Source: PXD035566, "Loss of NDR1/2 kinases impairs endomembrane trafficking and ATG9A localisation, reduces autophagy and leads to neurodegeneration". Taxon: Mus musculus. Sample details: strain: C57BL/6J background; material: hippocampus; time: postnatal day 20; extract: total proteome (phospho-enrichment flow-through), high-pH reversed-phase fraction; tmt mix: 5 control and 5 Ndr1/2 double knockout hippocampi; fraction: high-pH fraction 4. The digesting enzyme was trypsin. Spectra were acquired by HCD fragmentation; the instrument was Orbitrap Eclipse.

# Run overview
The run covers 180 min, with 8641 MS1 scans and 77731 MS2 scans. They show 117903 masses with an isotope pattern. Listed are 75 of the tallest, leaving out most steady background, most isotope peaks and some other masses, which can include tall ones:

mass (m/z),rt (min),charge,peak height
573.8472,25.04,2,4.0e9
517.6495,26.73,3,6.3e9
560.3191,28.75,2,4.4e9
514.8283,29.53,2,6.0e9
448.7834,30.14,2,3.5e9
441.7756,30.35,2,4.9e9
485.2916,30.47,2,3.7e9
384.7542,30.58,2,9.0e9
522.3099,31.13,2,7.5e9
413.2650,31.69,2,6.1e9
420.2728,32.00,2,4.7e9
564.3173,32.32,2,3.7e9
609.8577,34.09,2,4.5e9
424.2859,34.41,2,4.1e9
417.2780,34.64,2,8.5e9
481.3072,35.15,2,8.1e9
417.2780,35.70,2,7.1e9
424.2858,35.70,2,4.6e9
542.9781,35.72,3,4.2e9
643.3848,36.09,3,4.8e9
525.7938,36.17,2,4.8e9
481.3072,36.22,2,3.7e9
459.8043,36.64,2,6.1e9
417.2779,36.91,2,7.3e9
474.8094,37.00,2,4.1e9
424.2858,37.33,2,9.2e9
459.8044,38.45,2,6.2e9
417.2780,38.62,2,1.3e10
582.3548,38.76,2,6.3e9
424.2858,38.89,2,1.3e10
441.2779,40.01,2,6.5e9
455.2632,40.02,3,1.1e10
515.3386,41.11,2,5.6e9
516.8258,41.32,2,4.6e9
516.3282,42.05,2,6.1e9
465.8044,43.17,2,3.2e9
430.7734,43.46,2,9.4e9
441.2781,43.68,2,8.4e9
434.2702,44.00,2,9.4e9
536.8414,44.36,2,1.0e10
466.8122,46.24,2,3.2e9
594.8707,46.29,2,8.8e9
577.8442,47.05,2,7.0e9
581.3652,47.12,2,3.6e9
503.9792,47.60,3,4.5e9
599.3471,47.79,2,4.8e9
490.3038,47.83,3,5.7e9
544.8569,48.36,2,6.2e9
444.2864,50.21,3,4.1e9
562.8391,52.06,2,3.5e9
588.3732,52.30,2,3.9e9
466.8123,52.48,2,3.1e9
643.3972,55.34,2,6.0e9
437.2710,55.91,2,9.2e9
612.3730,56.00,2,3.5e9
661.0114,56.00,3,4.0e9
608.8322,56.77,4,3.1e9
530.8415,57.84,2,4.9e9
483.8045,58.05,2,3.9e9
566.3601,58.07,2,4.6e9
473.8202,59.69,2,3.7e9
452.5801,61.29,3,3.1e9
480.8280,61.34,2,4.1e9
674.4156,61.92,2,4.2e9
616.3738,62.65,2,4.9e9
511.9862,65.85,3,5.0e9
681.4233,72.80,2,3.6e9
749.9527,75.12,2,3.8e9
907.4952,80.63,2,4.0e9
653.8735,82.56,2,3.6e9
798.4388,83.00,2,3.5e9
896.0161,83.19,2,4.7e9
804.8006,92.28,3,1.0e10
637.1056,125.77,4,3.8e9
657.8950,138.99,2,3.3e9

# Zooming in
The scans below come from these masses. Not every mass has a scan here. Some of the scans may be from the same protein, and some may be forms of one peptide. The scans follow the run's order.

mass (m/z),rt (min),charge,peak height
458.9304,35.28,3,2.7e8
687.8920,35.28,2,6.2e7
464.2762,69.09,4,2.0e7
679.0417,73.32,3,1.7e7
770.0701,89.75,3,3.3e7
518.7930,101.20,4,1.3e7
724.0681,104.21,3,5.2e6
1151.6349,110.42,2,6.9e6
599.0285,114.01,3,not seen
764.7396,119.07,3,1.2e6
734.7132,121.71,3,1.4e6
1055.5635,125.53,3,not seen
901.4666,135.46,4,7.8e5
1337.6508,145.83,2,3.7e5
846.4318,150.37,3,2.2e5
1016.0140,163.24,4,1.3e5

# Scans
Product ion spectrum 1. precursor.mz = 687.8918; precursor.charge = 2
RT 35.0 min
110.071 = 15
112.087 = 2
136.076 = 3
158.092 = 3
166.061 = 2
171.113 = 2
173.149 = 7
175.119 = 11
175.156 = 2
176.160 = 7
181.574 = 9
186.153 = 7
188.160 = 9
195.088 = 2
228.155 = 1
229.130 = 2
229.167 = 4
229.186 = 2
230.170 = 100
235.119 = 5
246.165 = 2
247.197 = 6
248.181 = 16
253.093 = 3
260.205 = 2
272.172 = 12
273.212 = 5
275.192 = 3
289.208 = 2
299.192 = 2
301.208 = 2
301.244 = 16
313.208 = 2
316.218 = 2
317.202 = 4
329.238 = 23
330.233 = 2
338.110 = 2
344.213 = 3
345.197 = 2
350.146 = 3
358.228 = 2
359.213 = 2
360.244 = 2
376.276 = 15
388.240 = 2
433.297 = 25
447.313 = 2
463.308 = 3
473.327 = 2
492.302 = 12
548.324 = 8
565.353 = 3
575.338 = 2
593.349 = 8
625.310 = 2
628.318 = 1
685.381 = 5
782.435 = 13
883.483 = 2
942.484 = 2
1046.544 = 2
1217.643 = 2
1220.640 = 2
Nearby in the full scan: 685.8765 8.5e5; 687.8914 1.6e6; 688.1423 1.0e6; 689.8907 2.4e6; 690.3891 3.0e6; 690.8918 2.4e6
Marked peaks:
- 376.276: y1 +K[TMT6plex]
- 433.297: y2 +G
- 548.324: y3 +D
- 685.381: y4 +H
- 782.435: y5 +P
- 883.483: y6 +T
- 1046.544: y7 +Y
- 329.238: b1 +[TMT6plex]-V
- 492.302: b2 +Y
- 593.349: b3 +T
- 942.484: b6 +PHD
- 575.338: b3-H2O
- 301.244: a1
- 565.353: a3
- 350.146: int(PHD)
- 110.071: imm(H)
- 136.076: imm(Y)
- 230.170: tag ion
Peptide: [TMT6plex]-VYTPHDGK[TMT6plex]
Probability: 99%
From: Spectrin beta chain, erythrocytic (Sptb, P15508)

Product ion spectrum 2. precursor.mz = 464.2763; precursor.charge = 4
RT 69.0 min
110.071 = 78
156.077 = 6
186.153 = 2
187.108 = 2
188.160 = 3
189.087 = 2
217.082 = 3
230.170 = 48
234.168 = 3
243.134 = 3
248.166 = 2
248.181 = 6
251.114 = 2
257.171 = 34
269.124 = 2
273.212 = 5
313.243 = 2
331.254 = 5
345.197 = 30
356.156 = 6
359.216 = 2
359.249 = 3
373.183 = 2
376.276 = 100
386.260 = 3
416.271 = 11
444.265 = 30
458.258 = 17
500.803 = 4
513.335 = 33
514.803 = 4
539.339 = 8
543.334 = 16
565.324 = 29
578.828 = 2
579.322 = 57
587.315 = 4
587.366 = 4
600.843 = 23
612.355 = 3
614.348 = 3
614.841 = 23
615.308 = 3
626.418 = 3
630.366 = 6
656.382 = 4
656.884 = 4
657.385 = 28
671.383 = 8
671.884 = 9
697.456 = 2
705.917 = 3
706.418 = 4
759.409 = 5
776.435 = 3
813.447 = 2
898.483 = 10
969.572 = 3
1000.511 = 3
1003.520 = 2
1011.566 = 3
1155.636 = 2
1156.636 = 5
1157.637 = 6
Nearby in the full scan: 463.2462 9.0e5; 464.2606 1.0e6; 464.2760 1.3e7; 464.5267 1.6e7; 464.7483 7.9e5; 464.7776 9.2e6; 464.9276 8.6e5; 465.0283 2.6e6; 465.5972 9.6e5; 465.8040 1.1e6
Marked peaks:
- 376.276: y1 +K[TMT6plex]
- 513.335: y2 +H
- 257.171: y2++
- 626.418: y3 +L
- 697.456: y4 +A
- 656.382: y9++
- 705.917: y10++ +V
- 345.197: b1 +[TMT6plex]-D
- 444.265: b2 +V
- 543.334: b3 +V
- 630.366: b4 +S
- 759.409: b5 +E
- 458.258: b6++ +R
- 514.803: b7++ +L
- 1157.637: b8 +E
- 579.322: b8++
- 614.841: b9++ +A
- 671.383: b10++ +L
- 359.249: y1-NH3
- 539.339: y7-H2O++
- 612.355: b4-H2O
- 898.483: b6-NH3
- 1011.566: b7-NH3
- 416.271: a2
- 187.108: int(VS)
- 189.087: int(SE-CO)
- 217.082: int(SE)
- 243.134: int(LE)
- 373.183: int(SER)
- 110.071: imm(H)
- 230.170: tag ion
- 656.884: y9++ iso1
- 671.884: b10++ iso1
- 706.418: y10++ iso1
Peptide: [TMT6plex]-DVVSERLEALHK[TMT6plex]
Probability: 99%
From: Spectrin beta chain, erythrocytic (Sptb, P15508)

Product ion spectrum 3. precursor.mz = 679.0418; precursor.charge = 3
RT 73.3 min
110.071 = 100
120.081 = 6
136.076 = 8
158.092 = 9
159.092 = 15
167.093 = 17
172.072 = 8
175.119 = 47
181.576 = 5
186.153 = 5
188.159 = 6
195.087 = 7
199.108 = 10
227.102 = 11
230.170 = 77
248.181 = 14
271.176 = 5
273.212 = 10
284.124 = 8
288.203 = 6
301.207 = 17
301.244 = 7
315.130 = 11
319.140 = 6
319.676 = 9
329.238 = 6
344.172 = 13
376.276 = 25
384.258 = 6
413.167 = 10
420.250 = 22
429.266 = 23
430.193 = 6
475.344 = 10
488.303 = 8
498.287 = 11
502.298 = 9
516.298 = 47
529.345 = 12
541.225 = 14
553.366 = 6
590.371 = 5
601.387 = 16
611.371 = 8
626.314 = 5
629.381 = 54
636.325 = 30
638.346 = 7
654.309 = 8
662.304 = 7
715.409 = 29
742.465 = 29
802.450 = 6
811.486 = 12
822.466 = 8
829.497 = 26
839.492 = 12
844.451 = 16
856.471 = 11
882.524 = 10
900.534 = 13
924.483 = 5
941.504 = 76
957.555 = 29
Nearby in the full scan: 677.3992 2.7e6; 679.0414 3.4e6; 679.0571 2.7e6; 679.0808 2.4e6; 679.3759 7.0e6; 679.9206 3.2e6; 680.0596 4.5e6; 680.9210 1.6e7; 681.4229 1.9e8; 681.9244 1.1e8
Marked peaks:
- 175.119: y1 +R
- 288.203: y2 +I
- 529.345: y4 +QI
- 715.409: y6 +GE
- 844.451: y7 +E
- 941.504: y8 +P
- 301.207: b1 +[TMT6plex]-A
- 429.266: b2 +Q
- 516.298: b3 +S
- 629.381: b4 +L
- 742.465: b5 +L
- 829.497: b6 +S
- 900.534: b7 +A
- 957.555: b8 +G
- 158.092: y1-NH3
- 271.176: y2-NH3
- 384.258: y3-NH3
- 924.483: y8-NH3
- 498.287: b3-H2O
- 611.371: b4-H2O
- 811.486: b6-H2O
- 882.524: b7-H2O
- 273.212: a1
- 488.303: a3
- 601.387: a4
- 167.093: int(GH-CO)
- 195.087: int(GH)
- 199.108: int(PE-CO)
- 227.102: int(PE)
- 284.124: int(PEG)
- 315.130: int(GEQ)
- 413.167: int(PEGE)
- 541.225: int(PEGEQ)
- 654.309: int(PEGEQI)
- 110.071: imm(H)
- 230.170: tag ion
Peptide: [TMT6plex]-AQSLLSAGHPEGEQIIR
Probability: 99%
From: Spectrin beta chain, erythrocytic (Sptb, P15508)

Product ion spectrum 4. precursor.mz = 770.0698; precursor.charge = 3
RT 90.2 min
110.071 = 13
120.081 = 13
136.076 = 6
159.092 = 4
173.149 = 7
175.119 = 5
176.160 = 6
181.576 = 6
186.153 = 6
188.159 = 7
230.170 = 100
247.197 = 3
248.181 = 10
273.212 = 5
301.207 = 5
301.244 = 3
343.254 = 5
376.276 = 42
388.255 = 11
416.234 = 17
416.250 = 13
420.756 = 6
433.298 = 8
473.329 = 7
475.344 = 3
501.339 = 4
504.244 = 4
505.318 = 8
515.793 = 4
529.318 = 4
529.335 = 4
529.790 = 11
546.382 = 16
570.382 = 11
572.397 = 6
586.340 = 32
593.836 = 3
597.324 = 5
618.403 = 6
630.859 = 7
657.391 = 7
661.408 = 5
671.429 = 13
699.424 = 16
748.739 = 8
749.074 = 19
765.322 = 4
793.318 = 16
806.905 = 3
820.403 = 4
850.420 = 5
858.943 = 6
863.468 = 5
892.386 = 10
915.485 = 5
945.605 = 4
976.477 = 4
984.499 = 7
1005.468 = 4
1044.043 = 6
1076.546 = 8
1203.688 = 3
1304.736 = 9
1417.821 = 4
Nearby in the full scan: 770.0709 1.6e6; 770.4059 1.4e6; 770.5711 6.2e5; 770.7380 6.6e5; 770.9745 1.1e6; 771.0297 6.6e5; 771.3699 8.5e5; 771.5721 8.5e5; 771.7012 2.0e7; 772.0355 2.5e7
Marked peaks:
- 376.276: y1 +K[TMT6plex]
- 433.298: y2 +G
- 546.382: y3 +L
- 661.408: y4 +D
- 863.468: y6 +SD
- 630.859: y9++ +QLR
- 416.250: b1 +[TMT6plex]-W
- 529.335: b2 +I
- 657.391: b4 +GA
- 984.499: b7-CH4SO
- 388.255: a1
- 501.339: a2
- 748.739: p-CH4SO+++
- 159.092: imm(W)
- 230.170: tag ion
- 749.074: p-CH4SO+++ iso1
Peptide: [TMT6plex]-WIGAM[Oxidation]EDQLRSDDLGK[TMT6plex]
Probability: 99%
From: Spectrin beta chain, erythrocytic (Sptb, P15508)
Likely co-fragmented peptide: [TMT6plex]-GGC[Carbamidomethyl]C[Carbamidomethyl]EVITEEASAALRK[TMT6plex] [z=3] - b3 504.244, b5 793.318, b6 892.386, y7 945.605, b7 1005.468, y9 1203.688, y10 1304.736, y11 1417.821

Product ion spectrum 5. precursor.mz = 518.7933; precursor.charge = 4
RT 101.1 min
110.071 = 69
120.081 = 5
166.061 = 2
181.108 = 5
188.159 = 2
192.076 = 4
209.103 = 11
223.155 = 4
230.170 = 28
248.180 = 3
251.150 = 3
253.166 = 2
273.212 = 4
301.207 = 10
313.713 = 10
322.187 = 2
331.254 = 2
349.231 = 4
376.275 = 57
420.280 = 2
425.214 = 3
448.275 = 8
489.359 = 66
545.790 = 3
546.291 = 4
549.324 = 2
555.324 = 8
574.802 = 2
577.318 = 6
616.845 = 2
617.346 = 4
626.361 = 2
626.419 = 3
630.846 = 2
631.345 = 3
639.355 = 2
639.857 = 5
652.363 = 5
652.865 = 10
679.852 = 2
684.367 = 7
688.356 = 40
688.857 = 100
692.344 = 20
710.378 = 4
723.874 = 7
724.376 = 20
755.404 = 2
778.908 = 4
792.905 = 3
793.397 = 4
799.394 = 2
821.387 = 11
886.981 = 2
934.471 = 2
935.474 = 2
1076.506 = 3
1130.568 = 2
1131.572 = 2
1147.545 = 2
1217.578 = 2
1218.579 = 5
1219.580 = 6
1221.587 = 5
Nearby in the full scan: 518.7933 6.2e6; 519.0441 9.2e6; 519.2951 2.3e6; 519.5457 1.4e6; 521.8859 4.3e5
Marked peaks:
- 376.275: y1 +K[TMT6plex]
- 489.359: y2 +L
- 626.419: y3 +H
- 313.713: y3++
- 349.231: y4++ +A
- 301.207: b1 +[TMT6plex]-A
- 448.275: b2 +F
- 577.318: b3 +E
- 692.344: b4 +D
- 821.387: b5 +E
- 934.471: b6 +L
- 545.790: b7++ +R
- 630.846: b9++ +GL
- 688.356: b10++ +D
- 723.874: b11++ +A
- 1130.568: b8-NH3
- 273.212: a1
- 420.280: a2
- 549.324: a3
- 793.397: a5
- 181.108: int(AH-CO)
- 209.103: int(AH)
- 223.155: int(HL-CO)
- 251.150: int(HL)
- 322.187: int(AHL)
- 110.071: imm(H)
- 120.081: imm(F)
- 230.170: tag ion
- 546.291: b7++ iso1
- 631.345: b9++ iso1
- 935.474: b6 iso1
- 1131.572: b8-NH3 iso1
Peptide: [TMT6plex]-AFEDELRGLDAHLK[TMT6plex]
Probability: 99%
From: Spectrin beta chain, erythrocytic (Sptb, P15508)

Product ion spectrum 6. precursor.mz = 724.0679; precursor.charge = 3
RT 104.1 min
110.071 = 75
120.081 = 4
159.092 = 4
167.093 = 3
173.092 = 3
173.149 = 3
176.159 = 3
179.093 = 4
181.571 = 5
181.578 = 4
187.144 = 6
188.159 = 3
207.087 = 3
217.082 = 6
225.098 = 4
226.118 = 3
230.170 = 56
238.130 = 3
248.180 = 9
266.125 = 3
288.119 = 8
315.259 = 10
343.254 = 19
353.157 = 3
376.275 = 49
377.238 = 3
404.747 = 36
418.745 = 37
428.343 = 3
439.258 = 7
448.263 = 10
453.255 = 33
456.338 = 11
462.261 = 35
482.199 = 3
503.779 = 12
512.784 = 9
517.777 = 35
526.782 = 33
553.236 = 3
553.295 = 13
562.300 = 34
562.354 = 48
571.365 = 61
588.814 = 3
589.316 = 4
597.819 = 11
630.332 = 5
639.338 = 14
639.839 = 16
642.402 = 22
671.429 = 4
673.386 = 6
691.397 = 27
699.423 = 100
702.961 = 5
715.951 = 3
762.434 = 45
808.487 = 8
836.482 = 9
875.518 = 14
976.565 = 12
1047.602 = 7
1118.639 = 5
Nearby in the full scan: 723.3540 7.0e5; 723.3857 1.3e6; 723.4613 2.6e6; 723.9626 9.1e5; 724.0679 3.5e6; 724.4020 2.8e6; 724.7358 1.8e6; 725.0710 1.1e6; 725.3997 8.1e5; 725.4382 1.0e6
Marked peaks:
- 376.275: y1 +K[TMT6plex]
- 562.354: y2 +W
- 691.397: y3 +E
- 762.434: y4 +A
- 875.518: y5 +I
- 976.565: y6 +T
- 1047.602: y7 +A
- 1118.639: y8 +A
- 343.254: b1 +[TMT6plex]-L
- 456.338: b2 +I
- 571.365: b3 +D
- 642.402: b4 +A
- 699.423: b5 +G
- 836.482: b6 +H
- 418.745: b6++
- 462.261: b7++ +S
- 526.782: b8++ +E
- 562.300: b9++ +A
- 597.819: b10++ +A
- 673.386: y3-H2O
- 453.255: b7-H2O++
- 517.777: b8-H2O++
- 553.295: b9-H2O++
- 588.814: b10-H2O++
- 639.338: b11-H2O++
- 315.259: a1
- 428.343: a2
- 671.429: a5
- 808.487: a6
- 173.092: int(AT)
- 207.087: int(HS-H2O)
- 217.082: int(SE)
- 225.098: int(HS)
- 266.125: int(AGH)
- 288.119: int(SEA)
- 353.157: int(AGHS)
- 110.071: imm(H)
- 159.092: imm(W)
- 230.170: tag ion
- 589.316: b10-H2O++ iso1
- 639.839: b11-H2O++ iso1
Peptide: [TMT6plex]-LIDAGHSEAATIAEWK[TMT6plex]
Probability: 99%
From: Spectrin beta chain, erythrocytic (Sptb, P15508)

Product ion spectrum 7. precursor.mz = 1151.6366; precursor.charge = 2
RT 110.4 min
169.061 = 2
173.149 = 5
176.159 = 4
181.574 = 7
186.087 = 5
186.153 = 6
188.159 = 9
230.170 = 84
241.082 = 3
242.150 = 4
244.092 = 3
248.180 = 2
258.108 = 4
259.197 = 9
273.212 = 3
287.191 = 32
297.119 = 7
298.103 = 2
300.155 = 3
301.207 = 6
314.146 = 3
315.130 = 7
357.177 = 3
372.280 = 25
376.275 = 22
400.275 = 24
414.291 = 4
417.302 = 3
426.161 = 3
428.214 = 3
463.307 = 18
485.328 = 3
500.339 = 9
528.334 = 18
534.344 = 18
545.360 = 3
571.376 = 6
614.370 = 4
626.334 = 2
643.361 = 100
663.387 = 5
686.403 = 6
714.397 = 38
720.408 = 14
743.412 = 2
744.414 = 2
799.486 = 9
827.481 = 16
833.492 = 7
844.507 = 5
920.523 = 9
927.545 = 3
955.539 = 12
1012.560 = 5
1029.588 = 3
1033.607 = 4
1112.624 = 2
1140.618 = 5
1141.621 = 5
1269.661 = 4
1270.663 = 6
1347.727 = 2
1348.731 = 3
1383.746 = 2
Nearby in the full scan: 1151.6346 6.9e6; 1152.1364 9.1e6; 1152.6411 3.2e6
Marked peaks:
- 376.275: y1 +K[TMT6plex]
- 463.307: y2 +S
- 534.344: y3 +A
- 663.387: y4 +E
- 720.408: y5 +G
- 833.492: y6 +L
- 920.523: y7 +S
- 1033.607: y8 +L
- 1347.727: y11 +GQE
- 287.191: b1 +[TMT6plex]-G
- 400.275: b2 +L
- 528.334: b3 +Q
- 643.361: b4 +D
- 714.397: b5 +A
- 827.481: b6 +L
- 955.539: b7 +Q
- 1012.560: b8 +G
- 1140.618: b9 +Q
- 1269.661: b10 +E
- 626.334: b4-NH3
- 259.197: a1
- 372.280: a2
- 500.339: a3
- 686.403: a5
- 799.486: a6
- 927.545: a7
- 1112.624: a9
- 186.087: int(QG)
- 242.150: int(LQ)
- 244.092: int(QD)
- 258.108: int(QE)
- 300.155: int(DAL)
- 314.146: int(QGQ)
- 315.130: int(QDA)
- 357.177: int(LQD)
- 428.214: int(LQDA)
- 230.170: tag ion
- 1141.621: b9 iso1
- 1270.663: b10 iso1
- 1348.731: y11 iso1
Peptide: [TMT6plex]-GLQDALQGQELSLGEASK[TMT6plex]
Probability: 99%
From: Spectrin beta chain, erythrocytic (Sptb, P15508)

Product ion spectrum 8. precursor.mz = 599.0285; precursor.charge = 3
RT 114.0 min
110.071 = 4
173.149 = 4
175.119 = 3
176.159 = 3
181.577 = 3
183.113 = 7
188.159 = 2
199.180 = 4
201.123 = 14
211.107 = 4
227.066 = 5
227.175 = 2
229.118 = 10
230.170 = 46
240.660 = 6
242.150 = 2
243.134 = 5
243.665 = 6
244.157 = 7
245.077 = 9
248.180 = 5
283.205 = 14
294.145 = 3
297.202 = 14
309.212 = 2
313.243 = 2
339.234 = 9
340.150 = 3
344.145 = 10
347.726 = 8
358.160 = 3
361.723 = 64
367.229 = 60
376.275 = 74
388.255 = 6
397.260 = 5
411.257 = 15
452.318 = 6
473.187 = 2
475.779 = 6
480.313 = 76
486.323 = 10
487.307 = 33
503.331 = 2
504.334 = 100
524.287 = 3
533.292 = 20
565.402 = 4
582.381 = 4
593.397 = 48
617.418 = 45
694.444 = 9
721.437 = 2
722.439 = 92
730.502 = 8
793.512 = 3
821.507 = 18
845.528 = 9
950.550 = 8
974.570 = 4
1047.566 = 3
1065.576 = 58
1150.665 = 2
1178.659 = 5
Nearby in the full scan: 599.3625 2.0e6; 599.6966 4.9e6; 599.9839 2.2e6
Marked peaks:
- 376.275: y1 +K[TMT6plex]
- 504.334: y2 +Q
- 617.418: y3 +L
- 309.212: y3++
- 730.502: y4 +L
- 845.528: y5 +D
- 974.570: y6 +E
- 367.229: b1 +[TMT6plex]-H
- 480.313: b2 +L
- 240.660: b2++
- 593.397: b3 +L
- 297.202: b3++
- 722.439: b4 +E
- 361.723: b4++
- 821.507: b5 +V
- 411.257: b5++
- 950.550: b6 +E
- 475.779: b6++
- 1065.576: b7 +D
- 533.292: b7++
- 1178.659: b8 +L
- 486.323: y2-H2O
- 487.307: y2-NH3
- 244.157: y2-NH3++
- 1047.566: b7-H2O
- 524.287: b7-H2O++
- 339.234: a1
- 452.318: a2
- 565.402: a3
- 694.444: a4
- 793.512: a5
- 1150.665: a8
- 199.180: int(LL-CO)
- 201.123: int(EV-CO)
- 211.107: int(EV-H2O)
- 227.066: int(ED-H2O)
- 227.175: int(LL)
- 229.118: int(EV)
- 242.150: int(LQ)
- 243.134: int(LE)
- 245.077: int(ED)
- 340.150: int(EVE-H2O)
- 344.145: int(VED)
- 358.160: int(EVE)
- 473.187: int(EVED)
- 110.071: imm(H)
- 230.170: tag ion
Peptide: [TMT6plex]-HLLEVEDLLQK[TMT6plex]
Probability: 99%
From: Spectrin beta chain, erythrocytic (Sptb, P15508)

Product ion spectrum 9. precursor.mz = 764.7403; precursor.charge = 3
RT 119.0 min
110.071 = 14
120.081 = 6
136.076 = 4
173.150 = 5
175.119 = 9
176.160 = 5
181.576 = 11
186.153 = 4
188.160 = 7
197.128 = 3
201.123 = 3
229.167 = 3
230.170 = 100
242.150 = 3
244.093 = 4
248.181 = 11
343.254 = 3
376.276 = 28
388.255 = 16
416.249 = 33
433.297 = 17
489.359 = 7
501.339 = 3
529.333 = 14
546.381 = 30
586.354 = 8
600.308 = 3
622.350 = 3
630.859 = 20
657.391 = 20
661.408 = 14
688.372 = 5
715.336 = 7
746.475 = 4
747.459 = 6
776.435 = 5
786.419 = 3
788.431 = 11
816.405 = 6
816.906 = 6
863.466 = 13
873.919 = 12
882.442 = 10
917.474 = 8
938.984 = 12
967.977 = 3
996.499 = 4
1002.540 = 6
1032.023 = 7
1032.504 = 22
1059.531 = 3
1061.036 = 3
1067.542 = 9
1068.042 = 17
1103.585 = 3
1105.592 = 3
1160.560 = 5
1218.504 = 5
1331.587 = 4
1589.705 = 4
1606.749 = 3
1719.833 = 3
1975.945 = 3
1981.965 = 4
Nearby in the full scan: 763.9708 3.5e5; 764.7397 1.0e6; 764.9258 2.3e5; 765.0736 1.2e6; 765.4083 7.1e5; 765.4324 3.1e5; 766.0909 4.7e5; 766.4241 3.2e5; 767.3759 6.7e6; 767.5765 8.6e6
Relative to scan 4, this peptide measures about 15.99 Da lighter. Recurring here: scan 4's b2, b4, y1, y2, y3, y4, y6 and y9++.
Marked peaks:
- 376.276: y1 +K[TMT6plex]
- 433.297: y2 +G
- 546.381: y3 +L
- 661.408: y4 +D
- 776.435: y5 +D
- 863.466: y6 +S
- 630.859: y9++ +QLR
- 688.372: y10++ +D
- 882.442: y14++
- 938.984: y15++ +I
- 416.249: b1 +[TMT6plex]-W
- 529.333: b2 +I
- 586.354: b3 +G
- 657.391: b4 +A
- 788.431: b5 +M
- 917.474: b6 +E
- 1032.504: b7 +D
- 1160.560: b8 +Q
- 816.405: b12++
- 873.919: b13++ +D
- 1002.540: y7-NH3
- 622.350: y9-NH3++
- 388.255: a1
- 501.339: a2
- 242.150: int(QL)
- 244.093: int(DQ)
- 230.170: tag ion
- 816.906: b12++ iso1
Peptide: [TMT6plex]-WIGAMEDQLRSDDLGK[TMT6plex]
Probability: 99%
From: Spectrin beta chain, erythrocytic (Sptb, P15508)

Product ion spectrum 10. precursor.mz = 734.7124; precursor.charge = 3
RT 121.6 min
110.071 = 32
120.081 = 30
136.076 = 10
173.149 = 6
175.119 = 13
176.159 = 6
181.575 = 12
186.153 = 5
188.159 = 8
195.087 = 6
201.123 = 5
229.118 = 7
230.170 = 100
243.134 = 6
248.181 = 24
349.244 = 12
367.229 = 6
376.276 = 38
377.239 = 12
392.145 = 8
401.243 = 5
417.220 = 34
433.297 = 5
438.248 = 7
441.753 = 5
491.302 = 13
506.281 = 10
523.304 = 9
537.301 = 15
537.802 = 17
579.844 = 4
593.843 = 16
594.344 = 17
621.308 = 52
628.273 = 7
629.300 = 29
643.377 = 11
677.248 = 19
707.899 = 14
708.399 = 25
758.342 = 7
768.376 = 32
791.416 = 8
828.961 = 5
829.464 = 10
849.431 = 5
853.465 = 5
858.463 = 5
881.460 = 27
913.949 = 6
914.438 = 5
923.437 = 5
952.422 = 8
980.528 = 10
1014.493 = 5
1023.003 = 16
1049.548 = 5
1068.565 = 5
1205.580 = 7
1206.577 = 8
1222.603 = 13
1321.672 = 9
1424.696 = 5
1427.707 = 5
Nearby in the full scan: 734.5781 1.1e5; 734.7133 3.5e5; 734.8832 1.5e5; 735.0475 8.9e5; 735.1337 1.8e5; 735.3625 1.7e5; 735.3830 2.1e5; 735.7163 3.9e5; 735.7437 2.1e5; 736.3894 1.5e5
Marked peaks:
- 376.276: y1 +K[TMT6plex]
- 491.302: y2 +D
- 438.248: y5++ +NNR
- 1222.603: y8 +SME
- 1321.672: y9 +V
- 791.416: y11++ +FL
- 377.239: b1 +[TMT6plex]-F
- 506.281: b2 +E
- 621.308: b3 +D
- 768.376: b4 +F
- 881.460: b5 +L
- 980.528: b6 +V
- 858.463: y5-NH3
- 1205.580: y8-NH3
- 1049.548: b7-H2O
- 349.244: a1
- 853.465: a5
- 392.145: int(EDF)
- 120.081: imm(F)
- 230.170: tag ion
- 1206.577: y8-NH3 iso1
Peptide: [TMT6plex]-FEDFLVSMENNRDK[TMT6plex]
Probability: 99%
From: Spectrin beta chain, erythrocytic (Sptb, P15508)

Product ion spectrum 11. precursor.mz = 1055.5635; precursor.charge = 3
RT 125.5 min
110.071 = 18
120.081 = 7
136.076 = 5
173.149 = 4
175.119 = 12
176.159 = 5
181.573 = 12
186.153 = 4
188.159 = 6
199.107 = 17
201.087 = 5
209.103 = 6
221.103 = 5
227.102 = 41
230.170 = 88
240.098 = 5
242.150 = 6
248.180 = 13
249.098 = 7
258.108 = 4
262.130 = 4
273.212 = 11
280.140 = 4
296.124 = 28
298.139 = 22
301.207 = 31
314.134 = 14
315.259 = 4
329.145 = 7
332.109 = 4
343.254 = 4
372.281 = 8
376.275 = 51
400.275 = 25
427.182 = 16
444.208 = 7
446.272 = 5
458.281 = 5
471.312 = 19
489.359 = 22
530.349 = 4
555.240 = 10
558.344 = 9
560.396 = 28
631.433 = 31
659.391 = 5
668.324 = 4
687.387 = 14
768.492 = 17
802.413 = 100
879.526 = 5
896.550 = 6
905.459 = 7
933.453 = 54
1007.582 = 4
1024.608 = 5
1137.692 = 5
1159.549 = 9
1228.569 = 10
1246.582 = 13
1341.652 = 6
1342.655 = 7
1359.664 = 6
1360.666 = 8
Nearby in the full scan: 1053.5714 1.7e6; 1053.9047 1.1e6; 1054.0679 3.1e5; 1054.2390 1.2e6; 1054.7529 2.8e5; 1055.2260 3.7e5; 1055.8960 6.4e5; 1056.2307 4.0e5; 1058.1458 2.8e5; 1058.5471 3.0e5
Marked peaks:
- 376.275: y1 +K[TMT6plex]
- 489.359: y2 +I
- 560.396: y3 +A
- 631.433: y4 +A
- 768.492: y5 +H
- 896.550: y6 +Q
- 1024.608: y7 +Q
- 1137.692: y8 +L
- 301.207: b1 +[TMT6plex]-A
- 400.275: b2 +V
- 471.312: b3 +A
- 558.344: b4 +S
- 687.387: b5 +E
- 802.413: b6 +D
- 933.453: b7 +M
- 1159.549: b9 +PE
- 1246.582: b10 +S
- 1359.664: b11 +L
- 879.526: y6-NH3
- 1007.582: y7-NH3
- 1228.569: b10-H2O
- 1341.652: b11-H2O
- 273.212: a1
- 372.281: a2
- 530.349: a4
- 659.391: a5
- 905.459: a7
- 199.107: int(PE-CO)
- 201.087: int(EA)
- 209.103: int(HA)
- 227.102: int(PE)
- 240.098: int(EQ-H2O)
- 242.150: int(QL)
- 258.108: int(EQ)
- 280.140: int(HAA)
- 296.124: int(PES-H2O)
- 298.139: int(PEA)
- 314.134: int(PES)
- 329.145: int(AEQ)
- 332.109: int(SED)
- 427.182: int(PEAE)
- 555.240: int(PEAEQ)
- 668.324: int(PEAEQL)
- 110.071: imm(H)
- 230.170: tag ion
- 1342.655: b11-H2O iso1
- 1360.666: b11 iso1
Peptide: [TMT6plex]-AVASEDMPESLPEAEQLLQQHAAIK[TMT6plex] isolated at M+1
Probability: 99%
From: Spectrin beta chain, erythrocytic (Sptb, P15508)

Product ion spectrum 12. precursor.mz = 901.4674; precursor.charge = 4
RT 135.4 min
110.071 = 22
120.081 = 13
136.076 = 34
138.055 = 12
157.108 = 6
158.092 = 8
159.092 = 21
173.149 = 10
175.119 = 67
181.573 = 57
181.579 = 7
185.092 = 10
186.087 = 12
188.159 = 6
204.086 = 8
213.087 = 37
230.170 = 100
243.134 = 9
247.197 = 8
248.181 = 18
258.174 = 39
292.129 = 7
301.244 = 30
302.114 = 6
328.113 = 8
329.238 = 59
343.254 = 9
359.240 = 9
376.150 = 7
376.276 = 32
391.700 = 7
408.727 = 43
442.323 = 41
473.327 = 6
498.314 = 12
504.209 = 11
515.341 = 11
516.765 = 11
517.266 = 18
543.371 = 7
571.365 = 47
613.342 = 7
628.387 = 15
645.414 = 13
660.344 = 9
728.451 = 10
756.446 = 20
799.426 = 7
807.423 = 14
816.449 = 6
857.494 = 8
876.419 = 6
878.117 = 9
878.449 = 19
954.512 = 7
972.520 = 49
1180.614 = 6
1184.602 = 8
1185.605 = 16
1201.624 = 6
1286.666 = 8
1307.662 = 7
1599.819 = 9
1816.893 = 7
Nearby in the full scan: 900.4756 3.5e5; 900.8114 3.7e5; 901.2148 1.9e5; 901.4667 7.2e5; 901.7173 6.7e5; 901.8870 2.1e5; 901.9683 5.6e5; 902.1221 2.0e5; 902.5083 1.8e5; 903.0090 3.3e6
Marked peaks:
- 175.119: y1 +R
- 515.341: y4 +ALR
- 258.174: y4++
- 816.449: y6 +WD
- 408.727: y6++
- 516.765: y8++ +TD
- 329.238: b1 +[TMT6plex]-V
- 442.323: b2 +I
- 571.365: b3 +E
- 628.387: b4 +G
- 756.446: b5 +Q
- 857.494: b6 +T
- 972.520: b7 +D
- 1184.602: b9 +PD
- 157.108: y1-H2O
- 158.092: y1-NH3
- 498.314: y4-NH3
- 613.342: y5-NH3
- 799.426: y6-NH3
- 954.512: b7-H2O
- 301.244: a1
- 543.371: a3
- 728.451: a5
- 185.092: int(DP-CO)
- 186.087: int(GQ)
- 213.087: int(DP)
- 243.134: int(IE)
- 292.129: int(YQ)
- 302.114: int(DW)
- 328.113: int(DPD)
- 376.150: int(PDY)
- 504.209: int(PDYQ)
- 136.076: imm(Y)
- 159.092: imm(W)
- 230.170: tag ion
- 517.266: y8++ iso1
- 1185.605: b9 iso1
Peptide: [TMT6plex]-VIEGQTDPDYQLLGQRLEGLDTDWDALRR isolated at M+1
Probability: 90%
From: Spectrin beta chain, erythrocytic (Sptb, P15508)

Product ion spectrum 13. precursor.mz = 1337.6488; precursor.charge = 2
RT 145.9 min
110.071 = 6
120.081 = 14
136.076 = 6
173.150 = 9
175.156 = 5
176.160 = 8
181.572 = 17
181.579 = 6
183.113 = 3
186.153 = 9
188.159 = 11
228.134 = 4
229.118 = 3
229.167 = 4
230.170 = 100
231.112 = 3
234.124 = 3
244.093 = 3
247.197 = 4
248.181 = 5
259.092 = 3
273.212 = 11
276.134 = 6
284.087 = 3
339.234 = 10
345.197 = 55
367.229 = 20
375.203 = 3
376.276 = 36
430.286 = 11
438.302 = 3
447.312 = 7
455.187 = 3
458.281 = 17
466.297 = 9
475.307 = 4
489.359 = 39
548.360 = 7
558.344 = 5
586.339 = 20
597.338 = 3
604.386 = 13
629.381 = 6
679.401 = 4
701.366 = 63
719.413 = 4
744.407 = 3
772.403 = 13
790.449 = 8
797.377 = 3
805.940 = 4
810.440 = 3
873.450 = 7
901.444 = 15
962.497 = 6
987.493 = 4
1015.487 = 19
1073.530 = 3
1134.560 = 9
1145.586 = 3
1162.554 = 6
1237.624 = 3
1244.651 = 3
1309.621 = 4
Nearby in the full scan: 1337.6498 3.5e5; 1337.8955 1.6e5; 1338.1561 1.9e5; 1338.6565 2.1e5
Marked peaks:
- 376.276: y1 +K[TMT6plex]
- 489.359: y2 +L
- 604.386: y3 +D
- 719.413: y4 +D
- 790.449: y5 +A
- 962.497: y7 +GD
- 1237.624: y9 +FQ
- 345.197: b1 +[TMT6plex]-D
- 458.281: b2 +L
- 586.339: b3 +Q
- 701.366: b4 +D
- 772.403: b5 +A
- 901.444: b6 +E
- 1015.487: b7 +N
- 1162.554: b8 +F
- 1309.621: b9 +F
- 1073.530: y8-NH3
- 430.286: a2
- 558.344: a3
- 744.407: a5
- 873.450: a6
- 987.493: a7
- 1134.560: a8
- 229.118: int(DL)
- 244.093: int(QD)
- 276.134: int(FQ)
- 120.081: imm(F)
- 230.170: tag ion
Peptide: [TMT6plex]-DLQDAENFFQFQGDADDLK[TMT6plex]
Probability: 99%
From: Spectrin beta chain, erythrocytic (Sptb, P15508)

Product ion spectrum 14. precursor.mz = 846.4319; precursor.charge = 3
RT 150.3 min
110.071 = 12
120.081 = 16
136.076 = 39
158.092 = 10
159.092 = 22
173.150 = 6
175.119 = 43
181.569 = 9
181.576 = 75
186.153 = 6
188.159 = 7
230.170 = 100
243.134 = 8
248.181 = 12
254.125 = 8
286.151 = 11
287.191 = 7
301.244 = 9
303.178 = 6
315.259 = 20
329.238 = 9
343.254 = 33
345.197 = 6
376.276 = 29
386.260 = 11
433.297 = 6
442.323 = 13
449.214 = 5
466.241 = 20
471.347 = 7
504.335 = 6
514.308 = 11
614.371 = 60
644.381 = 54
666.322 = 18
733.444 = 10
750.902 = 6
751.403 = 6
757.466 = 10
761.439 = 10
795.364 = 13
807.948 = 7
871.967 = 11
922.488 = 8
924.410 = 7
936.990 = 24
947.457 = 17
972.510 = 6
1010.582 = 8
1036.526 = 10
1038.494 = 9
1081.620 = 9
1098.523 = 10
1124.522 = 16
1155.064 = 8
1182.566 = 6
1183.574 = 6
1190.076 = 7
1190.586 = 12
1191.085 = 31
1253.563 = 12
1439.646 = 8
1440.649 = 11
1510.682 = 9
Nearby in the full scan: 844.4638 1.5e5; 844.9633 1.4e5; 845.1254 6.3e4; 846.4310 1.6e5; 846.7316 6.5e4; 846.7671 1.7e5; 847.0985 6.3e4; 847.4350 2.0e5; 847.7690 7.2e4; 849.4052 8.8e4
Marked peaks:
- 175.119: y1 +R
- 303.178: y2 +Q
- 466.241: y3 +Y
- 666.322: y5 +AE
- 795.364: y6 +E
- 924.410: y7 +E
- 1124.522: y9 +SL
- 1253.563: y10 +E
- 1439.646: y11 +W
- 1510.682: y12 +A
- 947.457: y15++ +INR
- 343.254: b1 +[TMT6plex]-L
- 442.323: b2 +V
- 644.381: b4 +SD
- 757.466: b5 +I
- 514.308: b7++ +NR
- 750.902: b11++
- 871.967: b13++ +LE
- 1036.526: b16++ +EAE
- 158.092: y1-NH3
- 286.151: y2-NH3
- 449.214: y3-NH3
- 1010.582: b7-NH3
- 1081.620: b8-NH3
- 315.259: a1
- 243.134: int(LE)
- 136.076: imm(Y)
- 159.092: imm(W)
- 230.170: tag ion
- 751.403: b11++ iso1
- 1440.649: y11 iso1
Peptide: [TMT6plex]-LVSDINRAWESLEEAEYQR
Probability: 99%
From: Spectrin beta chain, erythrocytic (Sptb, P15508)

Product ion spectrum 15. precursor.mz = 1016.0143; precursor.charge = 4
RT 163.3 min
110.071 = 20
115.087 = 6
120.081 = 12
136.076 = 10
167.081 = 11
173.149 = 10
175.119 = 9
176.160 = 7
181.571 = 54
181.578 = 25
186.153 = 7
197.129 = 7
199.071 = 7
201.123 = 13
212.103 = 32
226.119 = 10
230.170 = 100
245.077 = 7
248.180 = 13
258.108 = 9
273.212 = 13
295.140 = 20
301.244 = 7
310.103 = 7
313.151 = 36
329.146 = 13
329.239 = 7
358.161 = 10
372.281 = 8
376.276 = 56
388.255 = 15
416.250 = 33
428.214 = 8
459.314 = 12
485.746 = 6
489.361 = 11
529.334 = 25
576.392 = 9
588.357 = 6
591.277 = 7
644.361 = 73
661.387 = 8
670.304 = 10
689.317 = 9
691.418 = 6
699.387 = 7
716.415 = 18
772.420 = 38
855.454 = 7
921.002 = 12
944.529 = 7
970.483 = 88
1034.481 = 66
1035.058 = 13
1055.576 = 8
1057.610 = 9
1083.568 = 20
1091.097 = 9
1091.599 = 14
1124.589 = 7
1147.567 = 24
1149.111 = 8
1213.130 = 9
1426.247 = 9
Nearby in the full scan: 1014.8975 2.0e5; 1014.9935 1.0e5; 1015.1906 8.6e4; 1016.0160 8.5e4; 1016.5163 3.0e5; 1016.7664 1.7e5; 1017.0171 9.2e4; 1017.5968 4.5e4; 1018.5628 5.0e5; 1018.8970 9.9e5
Marked peaks:
- 376.276: y1 +K[TMT6plex]
- 416.250: b1 +[TMT6plex]-W
- 529.334: b2 +L
- 644.361: b3 +D
- 772.420: b4 +Q
- 1034.481: b6 +M[Oxidation]D
- 1147.567: b7 +I
- 459.314: y2-CH4SO
- 588.357: y3-CH4SO
- 716.415: y4-CH4SO
- 944.529: y6-CH4SO
- 1057.610: y7-CH4SO
- 855.454: b5-CH4SO
- 970.483: b6-CH4SO
- 1083.568: b7-CH4SO
- 388.255: a1
- 295.140: int(PNT-H2O)
- 313.151: int(PNT)
- 358.161: int(LED)
- 670.304: int(PNTLED)
- 110.071: imm(H)
- 120.081: imm(F)
- 230.170: tag ion
Peptide: [TMT6plex]-WLDQM[Oxidation]DIPNTLEDLEVVQHRFDILDQEM[Oxidation]K[TMT6plex]
Probability: 90%
From: Spectrin beta chain, erythrocytic (Sptb, P15508)

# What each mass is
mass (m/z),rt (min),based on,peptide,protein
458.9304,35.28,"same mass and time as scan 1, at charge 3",[TMT6plex]-VYTPHDGK[TMT6plex],Sptb
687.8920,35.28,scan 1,[TMT6plex]-VYTPHDGK[TMT6plex],Sptb
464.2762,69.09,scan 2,[TMT6plex]-DVVSERLEALHK[TMT6plex],Sptb
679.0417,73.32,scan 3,[TMT6plex]-AQSLLSAGHPEGEQIIR,Sptb
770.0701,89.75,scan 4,[TMT6plex]-WIGAM[Oxidation]EDQLRSDDLGK[TMT6plex],Sptb
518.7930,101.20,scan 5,[TMT6plex]-AFEDELRGLDAHLK[TMT6plex],Sptb
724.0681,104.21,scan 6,[TMT6plex]-LIDAGHSEAATIAEWK[TMT6plex],Sptb
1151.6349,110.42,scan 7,[TMT6plex]-GLQDALQGQELSLGEASK[TMT6plex],Sptb
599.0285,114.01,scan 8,[TMT6plex]-HLLEVEDLLQK[TMT6plex],Sptb
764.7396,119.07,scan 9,[TMT6plex]-WIGAMEDQLRSDDLGK[TMT6plex],Sptb
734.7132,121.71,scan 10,[TMT6plex]-FEDFLVSMENNRDK[TMT6plex],Sptb
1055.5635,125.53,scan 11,[TMT6plex]-AVASEDMPESLPEAEQLLQQHAAIK[TMT6plex] isolated at M+1,Sptb
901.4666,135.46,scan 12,[TMT6plex]-VIEGQTDPDYQLLGQRLEGLDTDWDALRR isolated at M+1,Sptb
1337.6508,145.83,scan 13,[TMT6plex]-DLQDAENFFQFQGDADDLK[TMT6plex],Sptb
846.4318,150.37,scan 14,[TMT6plex]-LVSDINRAWESLEEAEYQR,Sptb
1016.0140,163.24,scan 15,[TMT6plex]-WLDQM[Oxidation]DIPNTLEDLEVVQHRFDILDQEM[Oxidation]K[TMT6plex],Sptb

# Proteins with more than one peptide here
- Scans 1, 2, 3, 4, 5, 6, 7, 8, 9, 10, 11, 12, 13, 14 and 15: 14 peptides of Spectrin beta chain, erythrocytic (Sptb, P15508). These scans cover residues 380-406, 551-561, 673-686, 730-748, 862-890, 1037-1054, 1075-1099, 1119-1147, 1202-1215, 1340-1351, 1386-1401, 1639-1655 and 1748-1763 of its 2128 residues.